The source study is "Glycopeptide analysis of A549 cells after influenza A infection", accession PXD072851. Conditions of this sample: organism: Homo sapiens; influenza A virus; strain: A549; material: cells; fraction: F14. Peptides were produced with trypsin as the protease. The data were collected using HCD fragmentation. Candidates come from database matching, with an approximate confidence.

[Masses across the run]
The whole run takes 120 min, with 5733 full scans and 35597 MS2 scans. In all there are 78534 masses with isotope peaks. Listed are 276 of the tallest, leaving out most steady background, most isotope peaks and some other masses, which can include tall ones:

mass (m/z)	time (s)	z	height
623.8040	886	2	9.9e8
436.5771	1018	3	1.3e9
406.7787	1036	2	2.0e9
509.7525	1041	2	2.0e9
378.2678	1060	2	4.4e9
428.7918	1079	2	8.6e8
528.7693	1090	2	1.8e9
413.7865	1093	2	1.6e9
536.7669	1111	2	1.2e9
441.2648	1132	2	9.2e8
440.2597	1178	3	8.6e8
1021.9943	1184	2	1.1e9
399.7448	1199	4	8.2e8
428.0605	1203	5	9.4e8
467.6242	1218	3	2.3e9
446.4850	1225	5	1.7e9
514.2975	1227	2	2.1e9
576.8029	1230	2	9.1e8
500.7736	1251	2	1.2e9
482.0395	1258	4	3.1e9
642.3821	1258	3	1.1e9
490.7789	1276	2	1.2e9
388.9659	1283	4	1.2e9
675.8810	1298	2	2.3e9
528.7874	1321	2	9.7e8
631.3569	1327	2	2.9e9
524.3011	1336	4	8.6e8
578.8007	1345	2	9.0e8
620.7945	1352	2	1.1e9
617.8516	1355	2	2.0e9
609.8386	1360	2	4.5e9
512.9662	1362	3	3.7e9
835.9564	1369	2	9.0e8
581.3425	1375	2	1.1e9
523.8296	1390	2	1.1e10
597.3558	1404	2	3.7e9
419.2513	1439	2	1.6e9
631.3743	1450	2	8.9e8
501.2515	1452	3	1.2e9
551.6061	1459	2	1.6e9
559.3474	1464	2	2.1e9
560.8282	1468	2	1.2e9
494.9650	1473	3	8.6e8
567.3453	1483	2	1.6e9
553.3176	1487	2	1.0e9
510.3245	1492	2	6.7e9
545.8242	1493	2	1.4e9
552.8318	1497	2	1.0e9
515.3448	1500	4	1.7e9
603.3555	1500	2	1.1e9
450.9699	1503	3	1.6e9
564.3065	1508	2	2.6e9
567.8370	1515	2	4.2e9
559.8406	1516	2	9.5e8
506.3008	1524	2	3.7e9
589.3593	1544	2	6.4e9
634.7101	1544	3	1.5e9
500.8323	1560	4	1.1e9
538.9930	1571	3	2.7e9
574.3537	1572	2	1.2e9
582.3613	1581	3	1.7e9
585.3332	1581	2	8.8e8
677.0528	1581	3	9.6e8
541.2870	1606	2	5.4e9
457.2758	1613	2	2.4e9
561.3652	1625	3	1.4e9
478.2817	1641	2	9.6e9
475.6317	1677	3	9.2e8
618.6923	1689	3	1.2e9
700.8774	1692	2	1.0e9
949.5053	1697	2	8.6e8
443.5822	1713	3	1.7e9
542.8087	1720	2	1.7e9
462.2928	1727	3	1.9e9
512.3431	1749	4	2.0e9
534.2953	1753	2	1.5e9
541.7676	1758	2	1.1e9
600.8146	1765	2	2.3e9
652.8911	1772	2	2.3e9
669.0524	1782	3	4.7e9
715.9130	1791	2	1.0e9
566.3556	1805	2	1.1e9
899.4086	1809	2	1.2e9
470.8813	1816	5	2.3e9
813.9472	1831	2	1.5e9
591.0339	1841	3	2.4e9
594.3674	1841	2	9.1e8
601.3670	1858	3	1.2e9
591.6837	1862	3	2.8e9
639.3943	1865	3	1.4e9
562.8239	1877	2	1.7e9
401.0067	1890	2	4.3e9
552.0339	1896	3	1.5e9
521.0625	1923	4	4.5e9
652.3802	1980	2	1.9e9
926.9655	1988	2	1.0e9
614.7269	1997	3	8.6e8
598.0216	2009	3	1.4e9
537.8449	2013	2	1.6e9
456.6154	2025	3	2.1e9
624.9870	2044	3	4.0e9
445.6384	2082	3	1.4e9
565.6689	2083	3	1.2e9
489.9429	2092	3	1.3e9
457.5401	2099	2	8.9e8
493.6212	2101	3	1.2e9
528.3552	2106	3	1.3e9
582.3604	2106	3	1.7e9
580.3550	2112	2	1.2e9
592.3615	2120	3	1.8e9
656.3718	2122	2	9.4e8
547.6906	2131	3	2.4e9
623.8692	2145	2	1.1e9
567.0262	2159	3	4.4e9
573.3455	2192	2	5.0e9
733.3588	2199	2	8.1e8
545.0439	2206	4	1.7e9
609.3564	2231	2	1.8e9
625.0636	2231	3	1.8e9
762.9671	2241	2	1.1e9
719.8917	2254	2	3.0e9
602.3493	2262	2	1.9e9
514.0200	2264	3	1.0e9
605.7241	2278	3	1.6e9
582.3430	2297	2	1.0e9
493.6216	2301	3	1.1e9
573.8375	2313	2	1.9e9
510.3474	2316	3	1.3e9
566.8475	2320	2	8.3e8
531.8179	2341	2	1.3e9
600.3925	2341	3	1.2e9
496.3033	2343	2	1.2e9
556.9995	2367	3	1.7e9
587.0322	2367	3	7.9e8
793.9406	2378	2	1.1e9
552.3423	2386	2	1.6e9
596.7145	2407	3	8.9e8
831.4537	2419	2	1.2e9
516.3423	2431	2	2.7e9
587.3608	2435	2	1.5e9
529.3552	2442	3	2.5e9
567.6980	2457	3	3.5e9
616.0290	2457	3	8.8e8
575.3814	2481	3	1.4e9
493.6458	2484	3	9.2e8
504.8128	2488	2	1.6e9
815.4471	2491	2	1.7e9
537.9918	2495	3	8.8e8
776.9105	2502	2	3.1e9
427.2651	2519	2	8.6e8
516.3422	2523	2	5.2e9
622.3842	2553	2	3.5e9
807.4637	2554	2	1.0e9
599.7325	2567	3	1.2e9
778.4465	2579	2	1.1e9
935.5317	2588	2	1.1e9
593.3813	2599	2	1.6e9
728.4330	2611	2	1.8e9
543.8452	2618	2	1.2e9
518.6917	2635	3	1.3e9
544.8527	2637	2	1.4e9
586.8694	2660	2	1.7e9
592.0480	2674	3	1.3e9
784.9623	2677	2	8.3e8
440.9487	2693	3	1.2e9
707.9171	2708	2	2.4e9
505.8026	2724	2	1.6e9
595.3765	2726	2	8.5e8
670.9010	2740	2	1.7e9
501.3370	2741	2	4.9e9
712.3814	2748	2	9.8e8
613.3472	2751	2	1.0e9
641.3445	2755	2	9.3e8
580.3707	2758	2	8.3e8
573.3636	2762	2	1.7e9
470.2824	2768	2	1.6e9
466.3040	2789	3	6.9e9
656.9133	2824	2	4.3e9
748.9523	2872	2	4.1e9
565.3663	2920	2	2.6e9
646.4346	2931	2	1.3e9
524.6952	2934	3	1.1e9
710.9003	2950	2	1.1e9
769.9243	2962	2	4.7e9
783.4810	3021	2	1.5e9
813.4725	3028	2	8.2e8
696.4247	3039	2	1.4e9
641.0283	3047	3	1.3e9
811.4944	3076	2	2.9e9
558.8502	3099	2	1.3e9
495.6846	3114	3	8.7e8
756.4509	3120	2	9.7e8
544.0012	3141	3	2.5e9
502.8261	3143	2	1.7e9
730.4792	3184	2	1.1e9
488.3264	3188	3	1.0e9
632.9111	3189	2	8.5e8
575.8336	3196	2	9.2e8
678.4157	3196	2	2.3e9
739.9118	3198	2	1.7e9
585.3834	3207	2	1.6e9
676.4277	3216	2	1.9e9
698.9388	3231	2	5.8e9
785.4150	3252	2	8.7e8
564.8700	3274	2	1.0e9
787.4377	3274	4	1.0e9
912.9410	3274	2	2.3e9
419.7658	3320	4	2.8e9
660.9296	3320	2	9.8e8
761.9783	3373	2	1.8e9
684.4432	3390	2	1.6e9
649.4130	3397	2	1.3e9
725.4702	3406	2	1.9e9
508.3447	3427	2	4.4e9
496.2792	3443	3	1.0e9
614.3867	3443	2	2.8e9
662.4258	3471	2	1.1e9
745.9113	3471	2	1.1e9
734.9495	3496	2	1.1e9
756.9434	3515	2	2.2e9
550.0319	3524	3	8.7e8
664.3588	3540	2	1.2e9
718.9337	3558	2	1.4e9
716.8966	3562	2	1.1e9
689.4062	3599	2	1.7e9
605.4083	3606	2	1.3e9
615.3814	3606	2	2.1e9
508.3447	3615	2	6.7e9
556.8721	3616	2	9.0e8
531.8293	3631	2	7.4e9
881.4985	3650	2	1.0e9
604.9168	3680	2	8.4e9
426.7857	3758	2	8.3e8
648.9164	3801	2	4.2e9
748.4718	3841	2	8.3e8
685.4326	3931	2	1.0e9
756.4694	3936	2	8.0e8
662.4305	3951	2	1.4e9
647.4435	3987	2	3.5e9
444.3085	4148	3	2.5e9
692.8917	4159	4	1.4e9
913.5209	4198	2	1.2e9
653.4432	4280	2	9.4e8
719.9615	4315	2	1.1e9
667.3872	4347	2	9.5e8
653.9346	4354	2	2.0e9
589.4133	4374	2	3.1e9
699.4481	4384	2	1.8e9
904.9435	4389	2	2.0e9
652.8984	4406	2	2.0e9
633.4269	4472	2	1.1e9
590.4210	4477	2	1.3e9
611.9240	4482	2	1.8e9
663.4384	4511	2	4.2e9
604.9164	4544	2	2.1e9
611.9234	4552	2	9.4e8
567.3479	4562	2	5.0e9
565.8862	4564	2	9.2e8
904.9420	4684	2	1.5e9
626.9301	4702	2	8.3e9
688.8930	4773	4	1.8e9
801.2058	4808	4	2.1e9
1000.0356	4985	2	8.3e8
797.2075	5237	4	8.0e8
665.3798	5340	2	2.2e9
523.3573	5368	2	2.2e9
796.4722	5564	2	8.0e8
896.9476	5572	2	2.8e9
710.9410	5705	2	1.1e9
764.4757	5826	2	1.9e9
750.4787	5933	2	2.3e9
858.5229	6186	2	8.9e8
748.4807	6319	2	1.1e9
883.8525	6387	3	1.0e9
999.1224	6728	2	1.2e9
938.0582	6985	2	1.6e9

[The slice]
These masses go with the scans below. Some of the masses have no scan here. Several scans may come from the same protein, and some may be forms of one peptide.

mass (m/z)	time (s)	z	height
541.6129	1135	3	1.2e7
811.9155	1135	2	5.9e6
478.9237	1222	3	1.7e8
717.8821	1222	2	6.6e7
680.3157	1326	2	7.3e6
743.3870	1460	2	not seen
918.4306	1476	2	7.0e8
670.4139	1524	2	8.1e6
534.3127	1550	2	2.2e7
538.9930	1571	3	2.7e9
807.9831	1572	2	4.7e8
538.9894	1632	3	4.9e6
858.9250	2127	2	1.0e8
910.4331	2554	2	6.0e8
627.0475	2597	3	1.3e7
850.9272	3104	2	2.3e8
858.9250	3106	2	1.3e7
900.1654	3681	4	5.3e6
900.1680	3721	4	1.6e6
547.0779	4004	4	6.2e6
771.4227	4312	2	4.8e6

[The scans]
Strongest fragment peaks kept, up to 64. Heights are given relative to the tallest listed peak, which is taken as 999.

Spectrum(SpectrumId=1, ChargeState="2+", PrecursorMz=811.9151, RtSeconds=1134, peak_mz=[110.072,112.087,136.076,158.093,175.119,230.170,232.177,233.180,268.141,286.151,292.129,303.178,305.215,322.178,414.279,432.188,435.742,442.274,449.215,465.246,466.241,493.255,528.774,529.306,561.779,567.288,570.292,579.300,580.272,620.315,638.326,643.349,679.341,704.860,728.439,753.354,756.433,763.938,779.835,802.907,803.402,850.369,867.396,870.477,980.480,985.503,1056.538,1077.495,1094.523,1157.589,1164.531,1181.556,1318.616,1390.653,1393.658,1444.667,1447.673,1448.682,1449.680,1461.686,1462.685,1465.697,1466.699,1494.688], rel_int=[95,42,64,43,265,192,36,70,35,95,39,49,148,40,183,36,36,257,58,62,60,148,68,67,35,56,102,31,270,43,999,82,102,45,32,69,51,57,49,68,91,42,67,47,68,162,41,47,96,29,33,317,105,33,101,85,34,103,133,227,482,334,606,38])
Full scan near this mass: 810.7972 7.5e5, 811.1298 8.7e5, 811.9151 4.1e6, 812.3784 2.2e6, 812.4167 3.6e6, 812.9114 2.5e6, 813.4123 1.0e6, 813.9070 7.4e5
Likeliest peptide: [TMTpro]-HSNLNDATYQR
Chance of being right: 99%
From: Nucleoprotein (NP, A0A516TQ93, Influenza A virus)
Ion assignments: Imm-H 110.072 | Imm-R-NH3 112.087 | Imm-Y 136.076 | y1-NH3 158.093 | y1 175.119 | y2-NH3 286.151 | YQ internal 292.129 | y2 303.178 | cleaved tag 305.215 | a1 414.279 | b5(2+) 435.742 | b1 442.274 | y3-NH3 449.215 | y3 466.241 | b6(2+) 493.255 | b7(2+) 528.774 | b2 529.306 | y4 567.288 | b8-H2O(2+) 570.292 | b8(2+) 579.300 | y5-H2O 620.315 | y5 638.326 | b3 643.349 | a4 728.439 | y6 753.354 | b4 756.433 | precursor-H2O(2+) 802.907 | precursor-NH3(2+) 803.402 | y7-NH3 850.369 | y7 867.396 | b5 870.477 | y8 980.480 | b6 985.503 | b7 1056.538 | y9-NH3 1077.495 | y9 1094.523 | b8 1157.589 | y10-NH3 1164.531 | y10 1181.556

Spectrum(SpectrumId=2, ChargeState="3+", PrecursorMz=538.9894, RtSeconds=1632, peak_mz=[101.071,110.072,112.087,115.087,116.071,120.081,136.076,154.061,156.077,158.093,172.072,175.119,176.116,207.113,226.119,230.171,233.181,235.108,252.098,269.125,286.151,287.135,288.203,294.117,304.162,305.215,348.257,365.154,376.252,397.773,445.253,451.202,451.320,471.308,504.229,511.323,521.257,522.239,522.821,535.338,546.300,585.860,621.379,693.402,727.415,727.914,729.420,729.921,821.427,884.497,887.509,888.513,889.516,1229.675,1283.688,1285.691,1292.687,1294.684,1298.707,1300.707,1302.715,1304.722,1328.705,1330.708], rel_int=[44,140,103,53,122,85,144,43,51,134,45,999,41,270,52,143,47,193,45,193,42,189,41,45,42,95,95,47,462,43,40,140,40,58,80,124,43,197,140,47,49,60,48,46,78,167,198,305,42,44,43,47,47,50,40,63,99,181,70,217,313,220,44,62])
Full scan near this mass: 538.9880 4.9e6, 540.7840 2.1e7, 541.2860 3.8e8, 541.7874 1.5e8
Likeliest peptide: [TMTpro]-GK[TMTpro]FQTAAQR
Chance of being right: 99%
From: Nucleoprotein (NP, A0A516TQ93, Influenza A virus)
Ion assignments: Imm-Q 101.071 | Imm-R-NH3 112.087 | Imm-F 120.081 | y1-NH3 158.093 | y1 175.119 | y2-NH3 286.151 | cleaved tag 305.215 | b2(2+) 397.773 | y4 445.253 | b3(2+) 471.308 | b4(2+) 535.338 | y5 546.300 | b5(2+) 585.860 | b6(2+) 621.379 | y7 821.427

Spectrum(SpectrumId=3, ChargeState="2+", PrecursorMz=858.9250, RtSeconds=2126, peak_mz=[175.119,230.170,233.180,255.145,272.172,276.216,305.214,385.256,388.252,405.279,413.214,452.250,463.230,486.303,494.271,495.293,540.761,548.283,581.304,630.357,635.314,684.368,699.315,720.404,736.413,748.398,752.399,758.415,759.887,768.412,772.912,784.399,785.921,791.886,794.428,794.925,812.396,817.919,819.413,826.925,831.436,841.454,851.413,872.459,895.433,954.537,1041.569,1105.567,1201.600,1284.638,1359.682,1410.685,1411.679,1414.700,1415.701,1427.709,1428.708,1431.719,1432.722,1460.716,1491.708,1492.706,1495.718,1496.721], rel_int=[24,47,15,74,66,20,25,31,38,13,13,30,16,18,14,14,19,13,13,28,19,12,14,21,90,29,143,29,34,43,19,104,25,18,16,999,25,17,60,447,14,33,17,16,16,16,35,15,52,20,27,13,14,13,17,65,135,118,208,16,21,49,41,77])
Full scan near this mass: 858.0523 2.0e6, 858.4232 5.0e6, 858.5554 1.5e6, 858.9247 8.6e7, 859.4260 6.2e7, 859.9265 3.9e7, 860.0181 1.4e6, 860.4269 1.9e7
Likeliest peptide: [TMTpro]-M[Oxidation]C[Carbamidomethyl]SLM[Oxidation]QGSTLPR
Chance of being right: 90%
From: Nucleoprotein (NP, A0A516TQ93, Influenza A virus)
Ion assignments: y1 175.119 | y2-NH3 255.145 | y2 272.172 | cleaved tag 305.214 | y3 385.256 | b1 452.250 | y4 486.303 | b2-CH4SO 548.283 | y6 630.357 | b3-CH4SO 635.314 | b3 699.315 | b4-CH4SO 748.398 | y7 758.415 | a4 784.399 | b4 812.396 | precursor-CH4SO(2+) 826.925 | y8-CH4SO 841.454 | b5-CH4SO 895.433 | y9-CH4SO 954.537 | y10-CH4SO 1041.569 | y10 1105.567 | y11-CH4SO 1201.600

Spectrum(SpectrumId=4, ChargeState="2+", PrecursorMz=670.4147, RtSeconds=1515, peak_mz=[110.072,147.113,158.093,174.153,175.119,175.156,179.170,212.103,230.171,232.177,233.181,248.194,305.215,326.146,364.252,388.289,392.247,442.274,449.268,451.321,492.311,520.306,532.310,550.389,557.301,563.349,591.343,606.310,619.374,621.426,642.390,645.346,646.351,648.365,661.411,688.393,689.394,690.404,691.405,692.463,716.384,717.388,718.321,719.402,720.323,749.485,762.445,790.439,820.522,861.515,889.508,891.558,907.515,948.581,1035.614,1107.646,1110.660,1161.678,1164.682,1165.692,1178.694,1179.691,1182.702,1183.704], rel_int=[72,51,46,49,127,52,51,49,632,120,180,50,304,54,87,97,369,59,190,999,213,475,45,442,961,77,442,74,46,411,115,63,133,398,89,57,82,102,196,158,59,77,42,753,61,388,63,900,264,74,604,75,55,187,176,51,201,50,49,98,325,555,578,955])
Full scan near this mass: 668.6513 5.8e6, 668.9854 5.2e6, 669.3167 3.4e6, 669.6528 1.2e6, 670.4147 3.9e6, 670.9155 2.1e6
Likeliest peptide: [TMTpro]-SGAAGAAVK[TMTpro]
Chance of being right: 99%
From: Nucleoprotein (NP, A0A516TQ93, Influenza A virus)
Ion assignments: cleaved tag 305.215 | a1 364.252 | b1 392.247 | b2 449.268 | y1 451.321 | a3 492.311 | b3 520.306 | y2 550.389 | a4 563.349 | b4 591.343 | y3 621.426 | b5 648.365 | precursor-H2O(2+) 661.411 | a6 691.405 | y4 692.463 | b6 719.402 | y5 749.485 | a7 762.445 | b7 790.439 | y6 820.522 | a8 861.515 | b8 889.508 | y7 891.558 | y8 948.581

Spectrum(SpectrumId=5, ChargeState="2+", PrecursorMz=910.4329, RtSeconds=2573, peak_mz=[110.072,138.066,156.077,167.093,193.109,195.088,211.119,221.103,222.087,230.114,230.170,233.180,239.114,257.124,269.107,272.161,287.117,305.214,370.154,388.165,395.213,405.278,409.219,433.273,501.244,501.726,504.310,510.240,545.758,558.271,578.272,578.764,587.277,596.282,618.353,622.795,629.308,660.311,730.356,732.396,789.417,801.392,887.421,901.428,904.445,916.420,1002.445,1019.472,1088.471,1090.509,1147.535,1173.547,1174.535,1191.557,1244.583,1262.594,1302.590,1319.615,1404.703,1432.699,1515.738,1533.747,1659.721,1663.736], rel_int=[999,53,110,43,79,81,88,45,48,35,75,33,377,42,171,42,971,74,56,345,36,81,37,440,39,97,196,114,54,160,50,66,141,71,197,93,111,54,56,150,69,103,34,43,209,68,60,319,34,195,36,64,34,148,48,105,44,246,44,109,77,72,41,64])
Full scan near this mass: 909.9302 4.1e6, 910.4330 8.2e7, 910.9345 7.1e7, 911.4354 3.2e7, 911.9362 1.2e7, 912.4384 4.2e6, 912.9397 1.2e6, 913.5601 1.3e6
Likeliest peptide: [TMTpro]-QANNGDDATAGLTHM
Chance of being right: 99%
From: Nucleoprotein (NP, A0A516TQ93, Influenza A virus)
Ion assignments: Imm-H 110.072 | TH-CO internal 211.119 | TH-H2O internal 221.103 | TAG internal 230.114 | TH internal 239.114 | y2-H2O 269.107 | GLT internal 272.161 | y2 287.117 | cleaved tag 305.214 | y3-H2O 370.154 | y3 388.165 | a1 405.278 | GLTH internal 409.219 | b1 433.273 | y4 501.244 | b2 504.310 | y5 558.271 | b3 618.353 | y6 629.308 | y7 730.356 | b4 732.396 | b5 789.417 | y8 801.392 | b6-NH3 887.421 | precursor-H2O(2+) 901.428 | b6 904.445 | y9 916.420 | b7-NH3 1002.445 | b7 1019.472 | y11 1088.471 | b8 1090.509 | b9-H2O 1173.547 | b9-NH3 1174.535 | b9 1191.557 | b10-H2O 1244.583 | b10 1262.594 | b11-NH3 1302.590 | b11 1319.615 | a12 1404.703 | b12 1432.699 | b13-H2O 1515.738 | b13 1533.747

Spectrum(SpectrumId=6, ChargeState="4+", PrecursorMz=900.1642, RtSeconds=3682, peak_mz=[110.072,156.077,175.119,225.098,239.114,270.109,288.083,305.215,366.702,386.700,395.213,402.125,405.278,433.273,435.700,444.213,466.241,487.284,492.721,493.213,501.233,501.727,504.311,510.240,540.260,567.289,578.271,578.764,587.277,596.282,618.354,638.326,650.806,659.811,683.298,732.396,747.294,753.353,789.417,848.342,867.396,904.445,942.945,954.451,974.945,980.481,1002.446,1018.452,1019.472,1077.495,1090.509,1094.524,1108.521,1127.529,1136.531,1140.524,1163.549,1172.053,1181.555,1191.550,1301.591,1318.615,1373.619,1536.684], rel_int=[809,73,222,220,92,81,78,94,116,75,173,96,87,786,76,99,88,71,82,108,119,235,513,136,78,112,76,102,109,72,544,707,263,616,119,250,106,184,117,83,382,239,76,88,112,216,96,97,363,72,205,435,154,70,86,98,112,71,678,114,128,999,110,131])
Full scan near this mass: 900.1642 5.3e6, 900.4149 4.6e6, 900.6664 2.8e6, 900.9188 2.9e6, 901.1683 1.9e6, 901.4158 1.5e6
Compared with scan 5, the neutral mass is about 1777.78 Da heavier. The peaks in common include that scan's b2, b3, b4, b5, b6, b7, b8 and b9.
Likeliest peptide: [TMTpro]-QANNGDDATAGLTHMM[Oxidation]IW[Dioxidation]HSNLNDATYQR
Chance of being right: 50%
Next best: [TMTpro]-QANNGDDATAGLTHM[Oxidation]MIW[Dioxidation]HSNLNDATYQR - 35%
From: Nucleoprotein (NP, A0A516TQ93, Influenza A virus)
Ion assignments for the leading candidate: Imm-H 110.072 | y1 175.119 | HS internal 225.098 | TH internal 239.114 | GDD internal 288.083 | cleaved tag 305.215 | NGDD internal 402.125 | a1 405.278 | b1 433.273 | y3 466.241 | b2-NH3 487.284 | b2 504.311 | y4 567.289 | b3 618.354 | y5 638.326 | y11-H2O(2+) 650.806 | y11(2+) 659.811 | b4 732.396 | y6 753.353 | b5 789.417 | y7 867.396 | b6 904.445 | b16(2+) 974.945 | y8 980.481 | b7-NH3 1002.446 | b7 1019.472 | y9-NH3 1077.495 | b8 1090.509 | y9 1094.524 | b18(2+) 1140.524 | y10-H2O 1163.549 | y10 1181.555 | b9 1191.550 | y11 1318.615 | y12 1536.684

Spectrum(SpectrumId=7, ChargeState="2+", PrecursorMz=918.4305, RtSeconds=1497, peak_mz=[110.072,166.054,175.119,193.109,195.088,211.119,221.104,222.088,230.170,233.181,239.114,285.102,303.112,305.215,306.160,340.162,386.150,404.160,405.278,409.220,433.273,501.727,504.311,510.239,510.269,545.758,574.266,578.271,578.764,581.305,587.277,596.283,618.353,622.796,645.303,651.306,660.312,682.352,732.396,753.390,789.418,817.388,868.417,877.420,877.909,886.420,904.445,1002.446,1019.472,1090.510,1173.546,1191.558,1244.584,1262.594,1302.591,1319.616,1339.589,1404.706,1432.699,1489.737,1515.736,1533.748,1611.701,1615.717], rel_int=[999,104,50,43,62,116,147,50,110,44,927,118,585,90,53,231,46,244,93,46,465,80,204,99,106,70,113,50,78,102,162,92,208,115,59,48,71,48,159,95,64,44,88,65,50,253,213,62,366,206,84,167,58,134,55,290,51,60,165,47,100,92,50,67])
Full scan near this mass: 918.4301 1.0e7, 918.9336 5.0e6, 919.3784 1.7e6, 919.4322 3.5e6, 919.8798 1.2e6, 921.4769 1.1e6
Against scan 5, the neutral mass is about 16.00 Da heavier. The peaks in common include that scan's b6, b7, b8, b9, b10, b11, b12 and b13. Shifted by that mass: scan 5's y2 to 303.112, y3 to 404.160, y5 to 574.266, y6 to 645.303, y8 to 817.388.
Likeliest peptide: [TMTpro]-QANNGDDATAGLTHM[Oxidation]
Chance of being right: 99%
From: Nucleoprotein (NP, A0A516TQ93, Influenza A virus)
Ion assignments: Imm-H 110.072 | y1 166.054 | y2-CH4SO 239.114 | y2-H2O 285.102 | y2 303.112 | cleaved tag 305.215 | y3-CH4SO 340.162 | y3-H2O 386.150 | y3 404.160 | a1 405.278 | GLTH internal 409.220 | b1 433.273 | b2 504.311 | y5-CH4SO 510.269 | y5 574.266 | y6-CH4SO 581.305 | b3 618.353 | y6 645.303 | y7-CH4SO 682.352 | b4 732.396 | y8-CH4SO 753.390 | b5 789.418 | y8 817.388 | y9-CH4SO 868.417 | b6 904.445 | b7-NH3 1002.446 | b7 1019.472 | b8 1090.510 | b9-H2O 1173.546 | b9 1191.558 | b10-H2O 1244.584 | b10 1262.594 | b11-NH3 1302.591 | b11 1319.616 | y14-CH4SO 1339.589 | a12 1404.706 | b12 1432.699 | b13-H2O 1515.736 | b13 1533.748

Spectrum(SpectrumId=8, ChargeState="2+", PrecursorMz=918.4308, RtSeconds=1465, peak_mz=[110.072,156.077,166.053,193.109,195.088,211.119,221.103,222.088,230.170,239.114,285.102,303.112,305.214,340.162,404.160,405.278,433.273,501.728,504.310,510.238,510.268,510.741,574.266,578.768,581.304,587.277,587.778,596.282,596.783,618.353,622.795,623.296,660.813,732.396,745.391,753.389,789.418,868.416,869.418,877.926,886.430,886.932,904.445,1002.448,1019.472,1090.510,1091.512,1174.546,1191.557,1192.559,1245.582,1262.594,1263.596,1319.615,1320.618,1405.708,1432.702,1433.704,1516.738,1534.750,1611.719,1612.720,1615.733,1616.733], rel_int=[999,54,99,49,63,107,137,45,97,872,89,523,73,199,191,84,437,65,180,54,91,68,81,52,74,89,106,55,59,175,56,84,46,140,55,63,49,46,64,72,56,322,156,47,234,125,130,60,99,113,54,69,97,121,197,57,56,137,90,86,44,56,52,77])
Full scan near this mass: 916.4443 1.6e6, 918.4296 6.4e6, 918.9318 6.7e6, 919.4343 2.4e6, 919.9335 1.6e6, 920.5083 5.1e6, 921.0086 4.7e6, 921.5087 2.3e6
Same precursor as scan 7. Recurring here: scan 7's b9, b10, b11, b12, y1, y2, y3 and y5.
Likeliest peptide: [TMTpro]-QANNGDDATAGLTHM[Oxidation]
Chance of being right: 99%
From: Nucleoprotein (NP, A0A516TQ93, Influenza A virus)
Ion assignments: Imm-H 110.072 | y1 166.053 | y2-CH4SO 239.114 | y2-H2O 285.102 | y2 303.112 | cleaved tag 305.214 | y3-CH4SO 340.162 | y3 404.160 | a1 405.278 | b1 433.273 | b2 504.310 | y5-CH4SO 510.268 | y5 574.266 | y6-CH4SO 581.304 | b3 618.353 | b4 732.396 | y8-CH4SO 753.389 | b5 789.418 | y9-CH4SO 868.416 | b6-H2O 886.430 | b6 904.445 | b7-NH3 1002.448 | b7 1019.472 | b8 1090.510 | b8 isotope 1091.512 | b9 1191.557 | b9 isotope 1192.559 | b10 1262.594 | b10 isotope 1263.596 | b11 1319.615 | b12 1432.702

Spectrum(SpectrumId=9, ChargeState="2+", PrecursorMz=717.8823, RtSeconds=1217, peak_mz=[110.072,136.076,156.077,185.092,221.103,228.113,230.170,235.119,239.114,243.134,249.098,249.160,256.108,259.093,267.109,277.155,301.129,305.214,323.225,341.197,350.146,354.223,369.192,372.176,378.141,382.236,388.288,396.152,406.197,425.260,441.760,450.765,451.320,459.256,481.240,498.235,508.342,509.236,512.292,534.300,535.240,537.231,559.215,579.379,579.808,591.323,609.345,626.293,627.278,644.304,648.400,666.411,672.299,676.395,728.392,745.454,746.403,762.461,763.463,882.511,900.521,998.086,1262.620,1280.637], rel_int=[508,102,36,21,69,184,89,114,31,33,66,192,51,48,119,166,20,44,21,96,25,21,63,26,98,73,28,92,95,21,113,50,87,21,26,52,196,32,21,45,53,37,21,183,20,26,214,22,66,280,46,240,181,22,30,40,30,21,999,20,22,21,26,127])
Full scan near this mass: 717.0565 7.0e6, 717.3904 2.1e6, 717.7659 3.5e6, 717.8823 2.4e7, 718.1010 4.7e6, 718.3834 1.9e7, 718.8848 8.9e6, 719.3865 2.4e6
Likeliest peptide: YLEEHPSAGK[TMTpro]
Chance of being right: 99%
From: Nucleoprotein (NP, A0A516TQ93, Influenza A virus)
Ion assignments: Imm-H 110.072 | Imm-Y 136.076 | PS internal 185.092 | HP internal 235.119 | EH-CO internal 239.114 | LE internal 243.134 | EH-H2O internal 249.098 | a2 249.160 | EE internal 259.093 | EH internal 267.109 | b2 277.155 | cleaved tag 305.214 | LEE internal 372.176 | EEH-H2O internal 378.141 | y5(2+) 382.236 | EEH internal 396.152 | b3 406.197 | y6-H2O(2+) 441.760 | y6(2+) 450.765 | y1 451.320 | y2 508.342 | LEEH internal 509.236 | b4 535.240 | y3 579.379 | y8(2+) 579.808 | a5 644.304 | y4-H2O 648.400 | y4 666.411 | b5 672.299 | y5-H2O 745.454 | y5 763.463 | y6-H2O 882.511 | y6 900.521

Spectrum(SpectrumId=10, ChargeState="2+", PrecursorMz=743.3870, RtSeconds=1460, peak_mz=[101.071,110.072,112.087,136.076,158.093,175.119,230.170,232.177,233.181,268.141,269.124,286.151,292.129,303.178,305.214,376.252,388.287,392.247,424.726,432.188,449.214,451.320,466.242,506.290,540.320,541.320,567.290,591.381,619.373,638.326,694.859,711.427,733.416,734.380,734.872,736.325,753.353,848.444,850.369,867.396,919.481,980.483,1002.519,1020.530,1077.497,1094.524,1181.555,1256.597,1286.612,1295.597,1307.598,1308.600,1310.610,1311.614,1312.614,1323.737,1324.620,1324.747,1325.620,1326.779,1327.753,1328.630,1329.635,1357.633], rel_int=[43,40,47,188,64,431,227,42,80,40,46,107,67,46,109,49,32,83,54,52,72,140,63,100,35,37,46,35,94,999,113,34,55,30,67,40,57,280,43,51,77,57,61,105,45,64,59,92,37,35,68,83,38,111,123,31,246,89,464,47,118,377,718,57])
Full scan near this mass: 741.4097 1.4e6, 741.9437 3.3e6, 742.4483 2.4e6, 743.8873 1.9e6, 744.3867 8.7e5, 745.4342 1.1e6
Compared with scan 1, the neutral mass is about 137.06 Da lighter. Shared peaks include that scan's y2, y3, y4, y5, y6, y7, y8 and y9. Shifted by that mass: that scan's b2 to 392.247 (b1 here), b3 to 506.290 (b2 here), b4 to 619.373 (b3 here), b5 to 733.416 (b4 here), b6 to 848.444 (b5 here).
Likeliest peptide: [TMTpro]-SNLNDATYQR
Chance of being right: 99%
From: Nucleoprotein (NP, A0A516TQ93, Influenza A virus)
Ion assignments: Imm-Q 101.071 | Imm-R-NH3 112.087 | Imm-Y 136.076 | y1-NH3 158.093 | y1 175.119 | y2-NH3 286.151 | YQ internal 292.129 | y2 303.178 | cleaved tag 305.214 | b1 392.247 | y3-NH3 449.214 | y3 466.242 | b2 506.290 | y4 567.290 | a3 591.381 | b3 619.373 | y5 638.326 | b4 733.416 | precursor-H2O(2+) 734.380 | precursor-NH3(2+) 734.872 | y6-NH3 736.325 | y6 753.353 | b5 848.444 | y7-NH3 850.369 | y7 867.396 | b6 919.481 | y8 980.483 | b7-H2O 1002.519 | b7 1020.530 | y9-NH3 1077.497 | y9 1094.524

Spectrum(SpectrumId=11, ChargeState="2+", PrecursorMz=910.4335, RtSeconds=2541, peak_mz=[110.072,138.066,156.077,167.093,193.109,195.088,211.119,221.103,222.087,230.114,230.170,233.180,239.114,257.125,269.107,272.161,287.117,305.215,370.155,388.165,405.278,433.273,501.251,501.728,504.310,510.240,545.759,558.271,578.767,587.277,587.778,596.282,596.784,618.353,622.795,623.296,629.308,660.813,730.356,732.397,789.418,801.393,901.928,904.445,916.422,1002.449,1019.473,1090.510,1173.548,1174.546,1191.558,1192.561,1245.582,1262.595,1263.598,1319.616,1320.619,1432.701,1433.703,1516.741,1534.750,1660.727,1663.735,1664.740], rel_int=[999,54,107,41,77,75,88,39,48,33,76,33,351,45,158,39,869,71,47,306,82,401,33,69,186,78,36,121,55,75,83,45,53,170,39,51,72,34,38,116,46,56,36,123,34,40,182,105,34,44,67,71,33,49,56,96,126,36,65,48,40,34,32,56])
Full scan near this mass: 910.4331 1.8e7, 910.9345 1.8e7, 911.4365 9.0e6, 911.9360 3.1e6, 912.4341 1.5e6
The same precursor as scan 5. Shared peaks include scan 5's y2, y3, y4, y5, y6, y7, y8 and y9.
Likeliest peptide: [TMTpro]-QANNGDDATAGLTHM
Chance of being right: 99%
From: Nucleoprotein (NP, A0A516TQ93, Influenza A virus)
Ion assignments: Imm-H 110.072 | TH-CO internal 211.119 | TH-H2O internal 221.103 | TAG internal 230.114 | TH internal 239.114 | y2-H2O 269.107 | GLT internal 272.161 | y2 287.117 | cleaved tag 305.215 | y3-H2O 370.155 | y3 388.165 | a1 405.278 | b1 433.273 | y4 501.251 | b2 504.310 | y5 558.271 | b3 618.353 | y6 629.308 | y7 730.356 | b4 732.397 | b5 789.418 | y8 801.393 | precursor-NH3(2+) 901.928 | b6 904.445 | y9 916.422 | b7-NH3 1002.449 | b7 1019.473 | b8 1090.510 | b9-H2O 1173.548 | b9-H2O isotope 1174.546 | b9 1191.558 | b9 isotope 1192.561 | b10 1262.595 | b10 isotope 1263.598 | b11 1319.616 | b11 isotope 1320.619 | b12 1432.701

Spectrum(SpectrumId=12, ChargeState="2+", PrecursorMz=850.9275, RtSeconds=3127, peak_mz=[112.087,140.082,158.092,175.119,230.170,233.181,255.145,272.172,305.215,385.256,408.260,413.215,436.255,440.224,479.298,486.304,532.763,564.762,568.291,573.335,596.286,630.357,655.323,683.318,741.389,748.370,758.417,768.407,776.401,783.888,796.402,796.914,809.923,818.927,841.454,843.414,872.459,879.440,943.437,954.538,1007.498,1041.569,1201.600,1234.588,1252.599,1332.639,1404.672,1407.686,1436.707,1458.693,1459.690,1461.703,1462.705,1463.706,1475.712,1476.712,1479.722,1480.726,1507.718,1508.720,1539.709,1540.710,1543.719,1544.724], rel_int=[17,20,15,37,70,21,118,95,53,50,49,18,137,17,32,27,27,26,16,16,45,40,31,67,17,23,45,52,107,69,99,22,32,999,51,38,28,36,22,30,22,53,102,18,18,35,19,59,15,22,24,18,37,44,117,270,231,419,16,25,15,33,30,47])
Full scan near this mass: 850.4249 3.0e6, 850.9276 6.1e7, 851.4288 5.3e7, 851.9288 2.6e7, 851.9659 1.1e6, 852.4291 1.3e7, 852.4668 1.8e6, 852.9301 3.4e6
Against scan 3, the neutral mass is about 15.99 Da lighter. Shared peaks include scan 3's y1, y2, y3, y4, y6 and y7. Shifted by that mass: scan 3's b1 to 436.255, b3 to 683.318, b4 to 796.402.
Likeliest peptide: [TMTpro]-MC[Carbamidomethyl]SLM[Oxidation]QGSTLPR
Chance of being right: 99%
From: Nucleoprotein (NP, A0A516TQ93, Influenza A virus)
Ion assignments: Imm-R-NH3 112.087 | y1-NH3 158.092 | y1 175.119 | y2-NH3 255.145 | y2 272.172 | cleaved tag 305.215 | y3 385.256 | a1 408.260 | b1 436.255 | y4 486.304 | a2 568.291 | y5 573.335 | b2 596.286 | y6 630.357 | a3 655.323 | b3 683.318 | y7-NH3 741.389 | y7 758.417 | a4 768.407 | b4 796.402 | precursor-CH4SO(2+) 818.927 | y8-CH4SO 841.454 | b5-CH4SO 879.440 | b5 943.437 | y9-CH4SO 954.538 | b6-CH4SO 1007.498 | y10-CH4SO 1041.569 | y11-CH4SO 1201.600 | b9-CH4SO 1252.599 | b11-H2O 1508.720

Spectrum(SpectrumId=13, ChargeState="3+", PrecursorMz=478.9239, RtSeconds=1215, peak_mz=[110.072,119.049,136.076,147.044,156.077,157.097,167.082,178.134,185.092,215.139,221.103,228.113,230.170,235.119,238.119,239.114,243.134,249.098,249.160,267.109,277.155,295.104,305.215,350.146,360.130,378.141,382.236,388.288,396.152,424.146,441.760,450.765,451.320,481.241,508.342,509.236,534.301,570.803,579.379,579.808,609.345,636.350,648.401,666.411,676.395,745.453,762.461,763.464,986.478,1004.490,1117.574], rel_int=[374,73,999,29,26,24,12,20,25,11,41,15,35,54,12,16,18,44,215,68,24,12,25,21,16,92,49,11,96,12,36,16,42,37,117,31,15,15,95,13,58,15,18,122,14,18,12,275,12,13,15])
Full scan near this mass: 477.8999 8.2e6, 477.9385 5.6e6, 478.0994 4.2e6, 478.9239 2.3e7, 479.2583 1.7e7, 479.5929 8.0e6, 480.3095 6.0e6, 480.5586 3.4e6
The same neutral mass as scan 9, in a different charge state and at about the same time. The peaks in common include that scan's y1, y2, y3, y4, y5, y5(2+), y6(2+) and y8(2+).
Likeliest peptide: YLEEHPSAGK[TMTpro]
Chance of being right: 99%
From: Nucleoprotein (NP, A0A516TQ93, Influenza A virus)
Ion assignments: Imm-H 110.072 | Imm-Y 136.076 | PS-CO internal 157.097 | PS-H2O internal 167.082 | PS internal 185.092 | LE-CO internal 215.139 | HP internal 235.119 | EH-CO internal 239.114 | LE internal 243.134 | EH-H2O internal 249.098 | a2 249.160 | EH internal 267.109 | b2 277.155 | cleaved tag 305.215 | EEH-H2O internal 378.141 | y5(2+) 382.236 | EEH internal 396.152 | y6-H2O(2+) 441.760 | y6(2+) 450.765 | y1 451.320 | y2 508.342 | LEEH internal 509.236 | y8-H2O(2+) 570.803 | y3 579.379 | y8(2+) 579.808 | y9(2+) 636.350 | y4-H2O 648.401 | y4 666.411 | y5-H2O 745.453 | y5 763.464

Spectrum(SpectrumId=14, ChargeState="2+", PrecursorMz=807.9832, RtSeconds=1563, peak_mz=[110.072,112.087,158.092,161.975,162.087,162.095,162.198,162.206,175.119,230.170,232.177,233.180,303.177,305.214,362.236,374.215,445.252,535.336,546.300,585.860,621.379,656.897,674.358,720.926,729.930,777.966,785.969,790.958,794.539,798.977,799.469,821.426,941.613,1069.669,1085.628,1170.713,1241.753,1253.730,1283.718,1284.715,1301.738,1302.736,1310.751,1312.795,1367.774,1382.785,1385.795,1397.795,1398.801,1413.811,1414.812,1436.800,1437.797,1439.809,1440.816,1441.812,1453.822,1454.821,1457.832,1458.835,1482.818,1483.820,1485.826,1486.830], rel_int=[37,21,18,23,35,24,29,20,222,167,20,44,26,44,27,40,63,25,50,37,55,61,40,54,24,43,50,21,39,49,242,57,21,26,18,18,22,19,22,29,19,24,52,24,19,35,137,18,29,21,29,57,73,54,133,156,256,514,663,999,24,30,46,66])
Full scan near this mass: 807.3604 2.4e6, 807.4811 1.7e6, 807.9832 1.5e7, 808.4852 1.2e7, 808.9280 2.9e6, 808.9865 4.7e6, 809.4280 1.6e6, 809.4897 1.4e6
The same neutral mass as scan 2, at another charge. Shared peaks include scan 2's b4(2+), b5(2+), b6(2+), y1, y4, y5 and y7.
Likeliest peptide: [TMTpro]-GK[TMTpro]FQTAAQR
Chance of being right: 99%
From: Nucleoprotein (NP, A0A516TQ93, Influenza A virus)
Ion assignments: Imm-R-NH3 112.087 | y1-NH3 158.092 | y1 175.119 | y2 303.177 | cleaved tag 305.214 | b1 362.236 | y3 374.215 | y4 445.252 | b4(2+) 535.336 | y5 546.300 | b5(2+) 585.860 | b6(2+) 621.379 | b7(2+) 656.897 | y6 674.358 | b8(2+) 720.926 | b2 794.539 | precursor-H2O(2+) 798.977 | precursor-NH3(2+) 799.469 | y7 821.426 | b3 941.613 | b4 1069.669 | b5 1170.713 | b6 1241.753 | y8 1253.730 | b7 1312.795

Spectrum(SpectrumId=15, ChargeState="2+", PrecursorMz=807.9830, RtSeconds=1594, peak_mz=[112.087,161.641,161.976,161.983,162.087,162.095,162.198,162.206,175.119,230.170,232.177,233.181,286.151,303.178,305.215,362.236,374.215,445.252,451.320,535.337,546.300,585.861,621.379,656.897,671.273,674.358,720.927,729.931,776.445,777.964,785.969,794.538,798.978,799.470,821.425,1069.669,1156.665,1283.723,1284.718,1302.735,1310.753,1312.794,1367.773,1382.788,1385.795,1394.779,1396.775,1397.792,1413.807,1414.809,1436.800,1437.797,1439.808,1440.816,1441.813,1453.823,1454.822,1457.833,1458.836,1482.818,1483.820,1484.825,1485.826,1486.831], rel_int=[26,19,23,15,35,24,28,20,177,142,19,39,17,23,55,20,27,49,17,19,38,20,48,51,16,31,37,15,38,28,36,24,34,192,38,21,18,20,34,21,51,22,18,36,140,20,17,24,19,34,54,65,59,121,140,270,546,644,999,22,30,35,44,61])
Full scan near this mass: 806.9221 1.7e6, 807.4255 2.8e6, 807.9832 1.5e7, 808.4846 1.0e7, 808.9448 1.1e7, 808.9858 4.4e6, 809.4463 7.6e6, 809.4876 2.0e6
Same precursor as scan 14. Recurring here: scan 14's b8(2+), y1, y2, y3, y4, y5, y6 and y7.
Likeliest peptide: [TMTpro]-GK[TMTpro]FQTAAQR
Chance of being right: 99%
From: Nucleoprotein (NP, A0A516TQ93, Influenza A virus)
Ion assignments: Imm-R-NH3 112.087 | y1 175.119 | y2-NH3 286.151 | y2 303.178 | cleaved tag 305.215 | b1 362.236 | y3 374.215 | y4 445.252 | b4(2+) 535.337 | y5 546.300 | b5(2+) 585.861 | b6(2+) 621.379 | b7(2+) 656.897 | y6 674.358 | b8(2+) 720.927 | b2 794.538 | precursor-H2O(2+) 798.978 | precursor-NH3(2+) 799.470 | y7 821.425 | b4 1069.669 | b7 1312.794

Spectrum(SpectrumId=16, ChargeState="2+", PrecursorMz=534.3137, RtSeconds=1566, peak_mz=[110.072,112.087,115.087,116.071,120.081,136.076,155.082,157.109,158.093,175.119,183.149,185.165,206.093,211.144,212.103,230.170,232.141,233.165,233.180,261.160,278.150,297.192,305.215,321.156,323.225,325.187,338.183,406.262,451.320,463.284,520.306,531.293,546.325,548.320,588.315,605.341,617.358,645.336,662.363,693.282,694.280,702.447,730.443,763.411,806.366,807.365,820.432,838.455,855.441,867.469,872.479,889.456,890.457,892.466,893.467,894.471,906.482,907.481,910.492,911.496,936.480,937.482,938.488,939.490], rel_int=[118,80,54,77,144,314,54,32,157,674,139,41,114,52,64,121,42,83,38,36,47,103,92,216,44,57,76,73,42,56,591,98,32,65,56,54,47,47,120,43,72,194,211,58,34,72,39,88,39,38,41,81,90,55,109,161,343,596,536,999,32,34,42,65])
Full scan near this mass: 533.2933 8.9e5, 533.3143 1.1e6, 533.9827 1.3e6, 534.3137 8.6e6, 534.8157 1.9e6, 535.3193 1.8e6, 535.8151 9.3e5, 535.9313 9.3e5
Likeliest peptide: [TMTpro]-TGGPIYR
Chance of being right: 50%
Next best: [TMTpro]-TGGPLYR - 50%
From: Nucleoprotein (NP, A0A516TQ93, Influenza A virus)
Ion assignments for the leading candidate: Imm-R-NH3 112.087 | Imm-Y 136.076 | y1-H2O 157.109 | y1-NH3 158.093 | y1 175.119 | GGP internal 212.103 | cleaved tag 305.215 | y2-NH3 321.156 | GGPI internal 325.187 | y2 338.183 | b1 406.262 | b2 463.284 | b3 520.306 | y4-NH3 531.293 | y4 548.320 | y5-NH3 588.315 | y5 605.341 | b4 617.358 | y6-NH3 645.336 | y6 662.363 | a5 702.447 | b5 730.443

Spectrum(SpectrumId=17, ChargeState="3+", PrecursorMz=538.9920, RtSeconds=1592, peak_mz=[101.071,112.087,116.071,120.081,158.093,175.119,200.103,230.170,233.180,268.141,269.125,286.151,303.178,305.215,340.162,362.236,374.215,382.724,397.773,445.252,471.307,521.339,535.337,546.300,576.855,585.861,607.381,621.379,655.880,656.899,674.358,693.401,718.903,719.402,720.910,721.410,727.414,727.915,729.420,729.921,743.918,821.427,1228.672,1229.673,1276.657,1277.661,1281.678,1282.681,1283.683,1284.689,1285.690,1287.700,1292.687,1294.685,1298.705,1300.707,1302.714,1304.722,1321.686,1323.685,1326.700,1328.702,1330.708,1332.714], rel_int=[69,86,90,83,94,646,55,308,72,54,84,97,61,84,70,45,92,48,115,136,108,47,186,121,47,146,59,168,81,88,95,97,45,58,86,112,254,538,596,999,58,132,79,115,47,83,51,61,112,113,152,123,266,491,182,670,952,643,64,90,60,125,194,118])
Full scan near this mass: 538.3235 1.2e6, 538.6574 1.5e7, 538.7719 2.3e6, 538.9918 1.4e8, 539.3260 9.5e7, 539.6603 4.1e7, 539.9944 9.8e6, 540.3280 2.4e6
Same neutral mass as scan 14, in a different charge state and at about the same time. Shared peaks include that scan's b7(2+), y1, y2, y3, y4, y5, y6 and y7.
Likeliest peptide: [TMTpro]-GK[TMTpro]FQTAAQR
Chance of being right: 99%
From: Nucleoprotein (NP, A0A516TQ93, Influenza A virus)
Ion assignments: Imm-Q 101.071 | Imm-R-NH3 112.087 | Imm-F 120.081 | y1-NH3 158.093 | y1 175.119 | y2-NH3 286.151 | y2 303.178 | cleaved tag 305.215 | b1 362.236 | y3 374.215 | b2(2+) 397.773 | y4 445.252 | b3(2+) 471.307 | b4(2+) 535.337 | y5 546.300 | b5-H2O(2+) 576.855 | b5(2+) 585.861 | b6(2+) 621.379 | b7(2+) 656.899 | y6 674.358 | y7 821.427

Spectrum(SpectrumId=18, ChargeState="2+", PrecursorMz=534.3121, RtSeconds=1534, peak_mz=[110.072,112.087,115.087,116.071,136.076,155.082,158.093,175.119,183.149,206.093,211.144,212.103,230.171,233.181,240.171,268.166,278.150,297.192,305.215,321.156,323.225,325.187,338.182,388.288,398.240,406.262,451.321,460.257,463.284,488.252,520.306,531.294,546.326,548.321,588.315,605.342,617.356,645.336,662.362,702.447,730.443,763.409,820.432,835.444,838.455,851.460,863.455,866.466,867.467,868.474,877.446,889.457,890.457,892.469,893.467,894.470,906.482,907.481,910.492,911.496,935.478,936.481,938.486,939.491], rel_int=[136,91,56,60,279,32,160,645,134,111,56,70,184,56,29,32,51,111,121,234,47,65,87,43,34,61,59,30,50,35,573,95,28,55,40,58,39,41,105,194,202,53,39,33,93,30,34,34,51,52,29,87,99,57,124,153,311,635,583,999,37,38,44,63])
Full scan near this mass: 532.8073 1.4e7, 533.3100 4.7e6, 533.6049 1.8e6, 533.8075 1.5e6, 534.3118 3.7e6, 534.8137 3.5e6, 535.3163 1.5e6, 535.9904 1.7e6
Likeliest peptide: [TMTpro]-TGGPIYR
Chance of being right: 50%
Next best: [TMTpro]-TGGPLYR - 50%
From: Nucleoprotein (NP, A0A516TQ93, Influenza A virus)
Ion assignments for the leading candidate: Imm-R-NH3 112.087 | Imm-Y 136.076 | y1-NH3 158.093 | y1 175.119 | GGP internal 212.103 | GPI internal 268.166 | cleaved tag 305.215 | y2-NH3 321.156 | GGPI internal 325.187 | y2 338.182 | b1 406.262 | b2 463.284 | b3 520.306 | y4-NH3 531.294 | y4 548.321 | y5-NH3 588.315 | y5 605.342 | b4 617.356 | y6-NH3 645.336 | y6 662.362 | a5 702.447 | b5 730.443

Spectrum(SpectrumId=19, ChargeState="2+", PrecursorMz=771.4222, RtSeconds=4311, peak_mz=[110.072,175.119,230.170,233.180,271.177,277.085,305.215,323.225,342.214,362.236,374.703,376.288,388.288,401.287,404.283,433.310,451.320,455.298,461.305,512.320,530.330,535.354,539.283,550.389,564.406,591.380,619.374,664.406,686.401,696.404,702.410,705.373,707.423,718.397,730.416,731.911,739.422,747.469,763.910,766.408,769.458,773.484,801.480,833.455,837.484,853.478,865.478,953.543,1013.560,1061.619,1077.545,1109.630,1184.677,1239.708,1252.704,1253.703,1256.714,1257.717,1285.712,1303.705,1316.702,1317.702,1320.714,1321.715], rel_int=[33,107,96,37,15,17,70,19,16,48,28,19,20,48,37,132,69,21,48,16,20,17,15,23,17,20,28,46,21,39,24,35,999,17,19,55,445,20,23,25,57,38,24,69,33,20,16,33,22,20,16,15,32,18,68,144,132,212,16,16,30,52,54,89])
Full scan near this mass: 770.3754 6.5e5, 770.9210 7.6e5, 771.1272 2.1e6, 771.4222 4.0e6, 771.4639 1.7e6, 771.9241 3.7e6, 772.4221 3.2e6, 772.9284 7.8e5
Likeliest peptide: [TMTpro]-GVGTM[Oxidation]VM[Oxidation]ELIR
Chance of being right: 90%
From: Nucleoprotein (NP, A0A516TQ93, Influenza A virus)
Ion assignments: y1 175.119 | y2-NH3 271.177 | cleaved tag 305.215 | b1 362.236 | y3 401.287 | a2 433.310 | b2 461.305 | y4-H2O 512.320 | y4 530.330 | a4 591.380 | b4 619.374 | b5-CH4SO 702.410 | precursor-CH4SO(2+) 739.422 | b5 766.408 | b6-CH4SO 801.480 | a6 837.484 | b6 865.478

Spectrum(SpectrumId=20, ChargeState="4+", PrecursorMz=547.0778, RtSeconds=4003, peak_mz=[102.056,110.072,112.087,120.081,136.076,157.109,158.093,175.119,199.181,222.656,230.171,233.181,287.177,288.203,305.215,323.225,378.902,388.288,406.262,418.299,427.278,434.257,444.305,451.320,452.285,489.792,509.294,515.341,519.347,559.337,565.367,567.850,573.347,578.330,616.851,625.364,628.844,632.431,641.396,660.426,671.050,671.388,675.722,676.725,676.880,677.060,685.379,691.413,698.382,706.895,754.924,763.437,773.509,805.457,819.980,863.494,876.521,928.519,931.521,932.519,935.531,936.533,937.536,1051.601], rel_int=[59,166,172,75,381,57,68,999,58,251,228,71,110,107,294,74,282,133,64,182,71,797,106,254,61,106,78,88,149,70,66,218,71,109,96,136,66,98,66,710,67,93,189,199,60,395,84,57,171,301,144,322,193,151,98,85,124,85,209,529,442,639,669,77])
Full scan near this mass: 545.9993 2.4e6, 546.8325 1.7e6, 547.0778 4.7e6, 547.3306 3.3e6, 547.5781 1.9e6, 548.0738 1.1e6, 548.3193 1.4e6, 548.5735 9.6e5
Likeliest peptide: [TMTpro]-ELILYDK[TMTpro]EEIRR
Chance of being right: 50%
Next best: [TMTpro]-ELILYDK[TMTpro]EELRR - 50%
From: Nucleoprotein (NP, A0A516TQ93, Influenza A virus)
Ion assignments for the leading candidate: Imm-E 102.056 | Imm-R-NH3 112.087 | Imm-Y 136.076 | y1-H2O 157.109 | y1-NH3 158.093 | y1 175.119 | y3(2+) 222.656 | y4(2+) 287.177 | cleaved tag 305.215 | y6(3+) 378.902 | a1 406.262 | y3-NH3 427.278 | b1 434.257 | y3 444.305 | y9(3+) 509.294 | a2 519.347 | y6-NH3(2+) 559.337 | y6(2+) 567.850 | y4 573.347 | y7-NH3(2+) 616.851 | y7(2+) 625.364 | a3 632.431 | b3 660.426 | y8-NH3(2+) 698.382 | y8(2+) 706.895 | y9-NH3(2+) 754.924 | y9(2+) 763.437 | b4 773.509 | y10(2+) 819.980 | y11(2+) 876.521 | b6 1051.601

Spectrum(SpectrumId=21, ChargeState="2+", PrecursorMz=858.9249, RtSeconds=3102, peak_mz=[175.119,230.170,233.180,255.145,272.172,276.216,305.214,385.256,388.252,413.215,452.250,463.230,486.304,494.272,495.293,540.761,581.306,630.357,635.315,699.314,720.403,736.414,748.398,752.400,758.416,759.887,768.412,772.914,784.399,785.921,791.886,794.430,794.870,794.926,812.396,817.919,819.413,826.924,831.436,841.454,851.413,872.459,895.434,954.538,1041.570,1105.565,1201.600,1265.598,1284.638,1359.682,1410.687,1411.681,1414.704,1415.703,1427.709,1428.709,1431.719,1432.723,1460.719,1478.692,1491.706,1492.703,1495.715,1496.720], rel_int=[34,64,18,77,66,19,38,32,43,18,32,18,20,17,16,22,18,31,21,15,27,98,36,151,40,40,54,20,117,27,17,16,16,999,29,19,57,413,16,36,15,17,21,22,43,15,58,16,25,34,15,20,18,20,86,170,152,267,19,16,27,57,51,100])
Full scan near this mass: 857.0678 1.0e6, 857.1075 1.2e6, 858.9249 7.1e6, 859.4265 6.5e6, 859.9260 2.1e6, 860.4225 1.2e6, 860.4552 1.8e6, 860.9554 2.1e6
Same precursor as scan 3, but 16 min later. Recurring here: scan 3's b4, y1, y2, y3, y4, y6, y7 and y10.
Likeliest peptide: [TMTpro]-M[Oxidation]C[Carbamidomethyl]SLM[Oxidation]QGSTLPR
Chance of being right: 90%
From: Nucleoprotein (NP, A0A516TQ93, Influenza A virus)
Ion assignments: y1 175.119 | y2-NH3 255.145 | y2 272.172 | cleaved tag 305.214 | y3 385.256 | b1 452.250 | y4 486.304 | y6 630.357 | b3-CH4SO 635.315 | b3 699.314 | b4-CH4SO 748.398 | y7 758.416 | a4 784.399 | b4 812.396 | precursor-CH4SO(2+) 826.924 | y8-CH4SO 841.454 | b5-CH4SO 895.434 | y9-CH4SO 954.538 | y10-CH4SO 1041.570 | y10 1105.565 | y11-CH4SO 1201.600 | y11 1265.598

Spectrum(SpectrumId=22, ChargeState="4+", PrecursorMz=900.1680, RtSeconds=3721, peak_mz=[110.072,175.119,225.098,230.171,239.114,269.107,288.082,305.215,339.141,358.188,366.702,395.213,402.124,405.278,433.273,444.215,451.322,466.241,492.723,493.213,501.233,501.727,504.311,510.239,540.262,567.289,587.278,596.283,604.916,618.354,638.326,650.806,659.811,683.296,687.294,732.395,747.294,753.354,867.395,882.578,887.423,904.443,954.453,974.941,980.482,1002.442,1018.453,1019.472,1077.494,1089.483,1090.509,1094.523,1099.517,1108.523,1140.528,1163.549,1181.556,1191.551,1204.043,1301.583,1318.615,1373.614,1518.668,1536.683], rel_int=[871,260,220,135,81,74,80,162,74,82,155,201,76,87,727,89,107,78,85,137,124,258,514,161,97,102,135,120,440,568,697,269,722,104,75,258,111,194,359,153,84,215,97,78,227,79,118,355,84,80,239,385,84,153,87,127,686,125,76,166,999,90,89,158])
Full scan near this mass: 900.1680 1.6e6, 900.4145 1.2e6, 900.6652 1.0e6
Against scan 8, the neutral mass is about 1761.80 Da heavier. Shared peaks include scan 8's b1, b2, b3, b4, b6, b7, b8 and b9.
Likeliest peptide: [TMTpro]-QANNGDDATAGLTHMM[Oxidation]IW[Dioxidation]HSNLNDATYQR
Chance of being right: 50%
Next best: [TMTpro]-QANNGDDATAGLTHM[Oxidation]MIW[Dioxidation]HSNLNDATYQR - 40%
From: Nucleoprotein (NP, A0A516TQ93, Influenza A virus)
Ion assignments for the leading candidate: Imm-H 110.072 | y1 175.119 | HS internal 225.098 | TH internal 239.114 | HM internal 269.107 | GDD internal 288.082 | cleaved tag 305.215 | HSN internal 339.141 | NGDD internal 402.124 | a1 405.278 | b1 433.273 | y3 466.241 | b2 504.311 | y4 567.289 | b3 618.354 | y5 638.326 | y11-H2O(2+) 650.806 | y11(2+) 659.811 | b4 732.395 | y6 753.354 | y7 867.395 | b6-NH3 887.423 | b6 904.443 | b16(2+) 974.941 | y8 980.482 | b7-NH3 1002.442 | b7 1019.472 | y9-NH3 1077.494 | b8 1090.509 | y9 1094.523 | b18(2+) 1140.528 | y10-H2O 1163.549 | y10 1181.556 | b9 1191.551 | y20(2+) 1204.043 | y11 1318.615 | y12-H2O 1518.668 | y12 1536.683

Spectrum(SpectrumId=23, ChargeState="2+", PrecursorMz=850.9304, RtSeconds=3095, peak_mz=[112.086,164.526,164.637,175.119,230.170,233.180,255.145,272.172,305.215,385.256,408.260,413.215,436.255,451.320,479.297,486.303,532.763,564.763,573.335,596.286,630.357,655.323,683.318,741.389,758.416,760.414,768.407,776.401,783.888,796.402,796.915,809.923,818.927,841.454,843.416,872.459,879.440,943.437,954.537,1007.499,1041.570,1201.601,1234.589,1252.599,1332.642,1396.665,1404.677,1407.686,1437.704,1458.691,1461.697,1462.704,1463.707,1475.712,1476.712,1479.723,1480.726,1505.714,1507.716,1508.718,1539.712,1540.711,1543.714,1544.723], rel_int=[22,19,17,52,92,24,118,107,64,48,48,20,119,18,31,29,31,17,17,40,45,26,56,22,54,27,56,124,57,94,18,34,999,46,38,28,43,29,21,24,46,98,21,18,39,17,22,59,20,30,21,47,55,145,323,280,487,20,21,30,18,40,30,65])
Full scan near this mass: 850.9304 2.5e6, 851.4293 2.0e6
Same precursor as scan 12. Recurring here: that scan's b5, y1, y2, y3, y4, y5, y6 and y7.
Likeliest peptide: [TMTpro]-MC[Carbamidomethyl]SLM[Oxidation]QGSTLPR
Chance of being right: 99%
From: Nucleoprotein (NP, A0A516TQ93, Influenza A virus)
Ion assignments: Imm-R-NH3 112.086 | y1 175.119 | y2-NH3 255.145 | y2 272.172 | cleaved tag 305.215 | y3 385.256 | a1 408.260 | b1 436.255 | y4 486.303 | y5 573.335 | b2 596.286 | y6 630.357 | a3 655.323 | b3 683.318 | y7-NH3 741.389 | y7 758.416 | a4 768.407 | b4 796.402 | precursor-CH4SO(2+) 818.927 | y8-CH4SO 841.454 | b5-CH4SO 879.440 | b5 943.437 | y9-CH4SO 954.537 | b6-CH4SO 1007.499 | y10-CH4SO 1041.570 | y11-CH4SO 1201.601 | b9-CH4SO 1252.599 | b11-H2O 1508.718

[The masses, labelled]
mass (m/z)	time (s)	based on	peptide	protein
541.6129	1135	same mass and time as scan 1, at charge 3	[TMTpro]-HSNLNDATYQR	Nucleoprotein (A0A516TQ93)
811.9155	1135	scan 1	[TMTpro]-HSNLNDATYQR	Nucleoprotein (A0A516TQ93)
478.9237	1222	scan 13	YLEEHPSAGK[TMTpro]	Nucleoprotein (A0A516TQ93)
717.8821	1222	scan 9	YLEEHPSAGK[TMTpro]	Nucleoprotein (A0A516TQ93)
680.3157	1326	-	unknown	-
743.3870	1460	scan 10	[TMTpro]-SNLNDATYQR	Nucleoprotein (A0A516TQ93)
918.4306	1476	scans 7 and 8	[TMTpro]-QANNGDDATAGLTHM[Oxidation]	Nucleoprotein (A0A516TQ93)
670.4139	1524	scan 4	[TMTpro]-SGAAGAAVK[TMTpro]	Nucleoprotein (A0A516TQ93)
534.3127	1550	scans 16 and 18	[TMTpro]-TGGPIYR (I or L uncertain)	Nucleoprotein (A0A516TQ93)
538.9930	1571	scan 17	[TMTpro]-GK[TMTpro]FQTAAQR	Nucleoprotein (A0A516TQ93)
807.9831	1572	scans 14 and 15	[TMTpro]-GK[TMTpro]FQTAAQR	Nucleoprotein (A0A516TQ93)
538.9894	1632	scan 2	[TMTpro]-GK[TMTpro]FQTAAQR	Nucleoprotein (A0A516TQ93)
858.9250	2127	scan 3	[TMTpro]-M[Oxidation]C[Carbamidomethyl]SLM[Oxidation]QGSTLPR	Nucleoprotein (A0A516TQ93)
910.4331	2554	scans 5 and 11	[TMTpro]-QANNGDDATAGLTHM	Nucleoprotein (A0A516TQ93)
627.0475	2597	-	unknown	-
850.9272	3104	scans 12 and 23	[TMTpro]-MC[Carbamidomethyl]SLM[Oxidation]QGSTLPR	Nucleoprotein (A0A516TQ93)
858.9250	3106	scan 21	[TMTpro]-M[Oxidation]C[Carbamidomethyl]SLM[Oxidation]QGSTLPR	Nucleoprotein (A0A516TQ93)
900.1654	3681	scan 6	[TMTpro]-QANNGDDATAGLTHMM[Oxidation]IW[Dioxidation]HSNLNDATYQR (site uncertain)	Nucleoprotein (A0A516TQ93)
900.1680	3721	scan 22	[TMTpro]-QANNGDDATAGLTHMM[Oxidation]IW[Dioxidation]HSNLNDATYQR (site uncertain)	Nucleoprotein (A0A516TQ93)
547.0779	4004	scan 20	[TMTpro]-ELILYDK[TMTpro]EEIRR (I or L uncertain)	Nucleoprotein (A0A516TQ93)
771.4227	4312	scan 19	[TMTpro]-GVGTM[Oxidation]VM[Oxidation]ELIR	Nucleoprotein (A0A516TQ93)

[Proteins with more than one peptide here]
- Scans 1, 2, 3, 4, 5, 6, 7, 8, 9, 10, 11, 12, 13, 14, 15, 16, 17, 18, 19, 20, 21, 22 and 23: 11 peptides of Nucleoprotein (NP, A0A516TQ93, Influenza A virus). These scans cover residues 78-87, 92-98, 107-118, 122-150, 163-174, 176-195 and 228-236 of its 498 residues.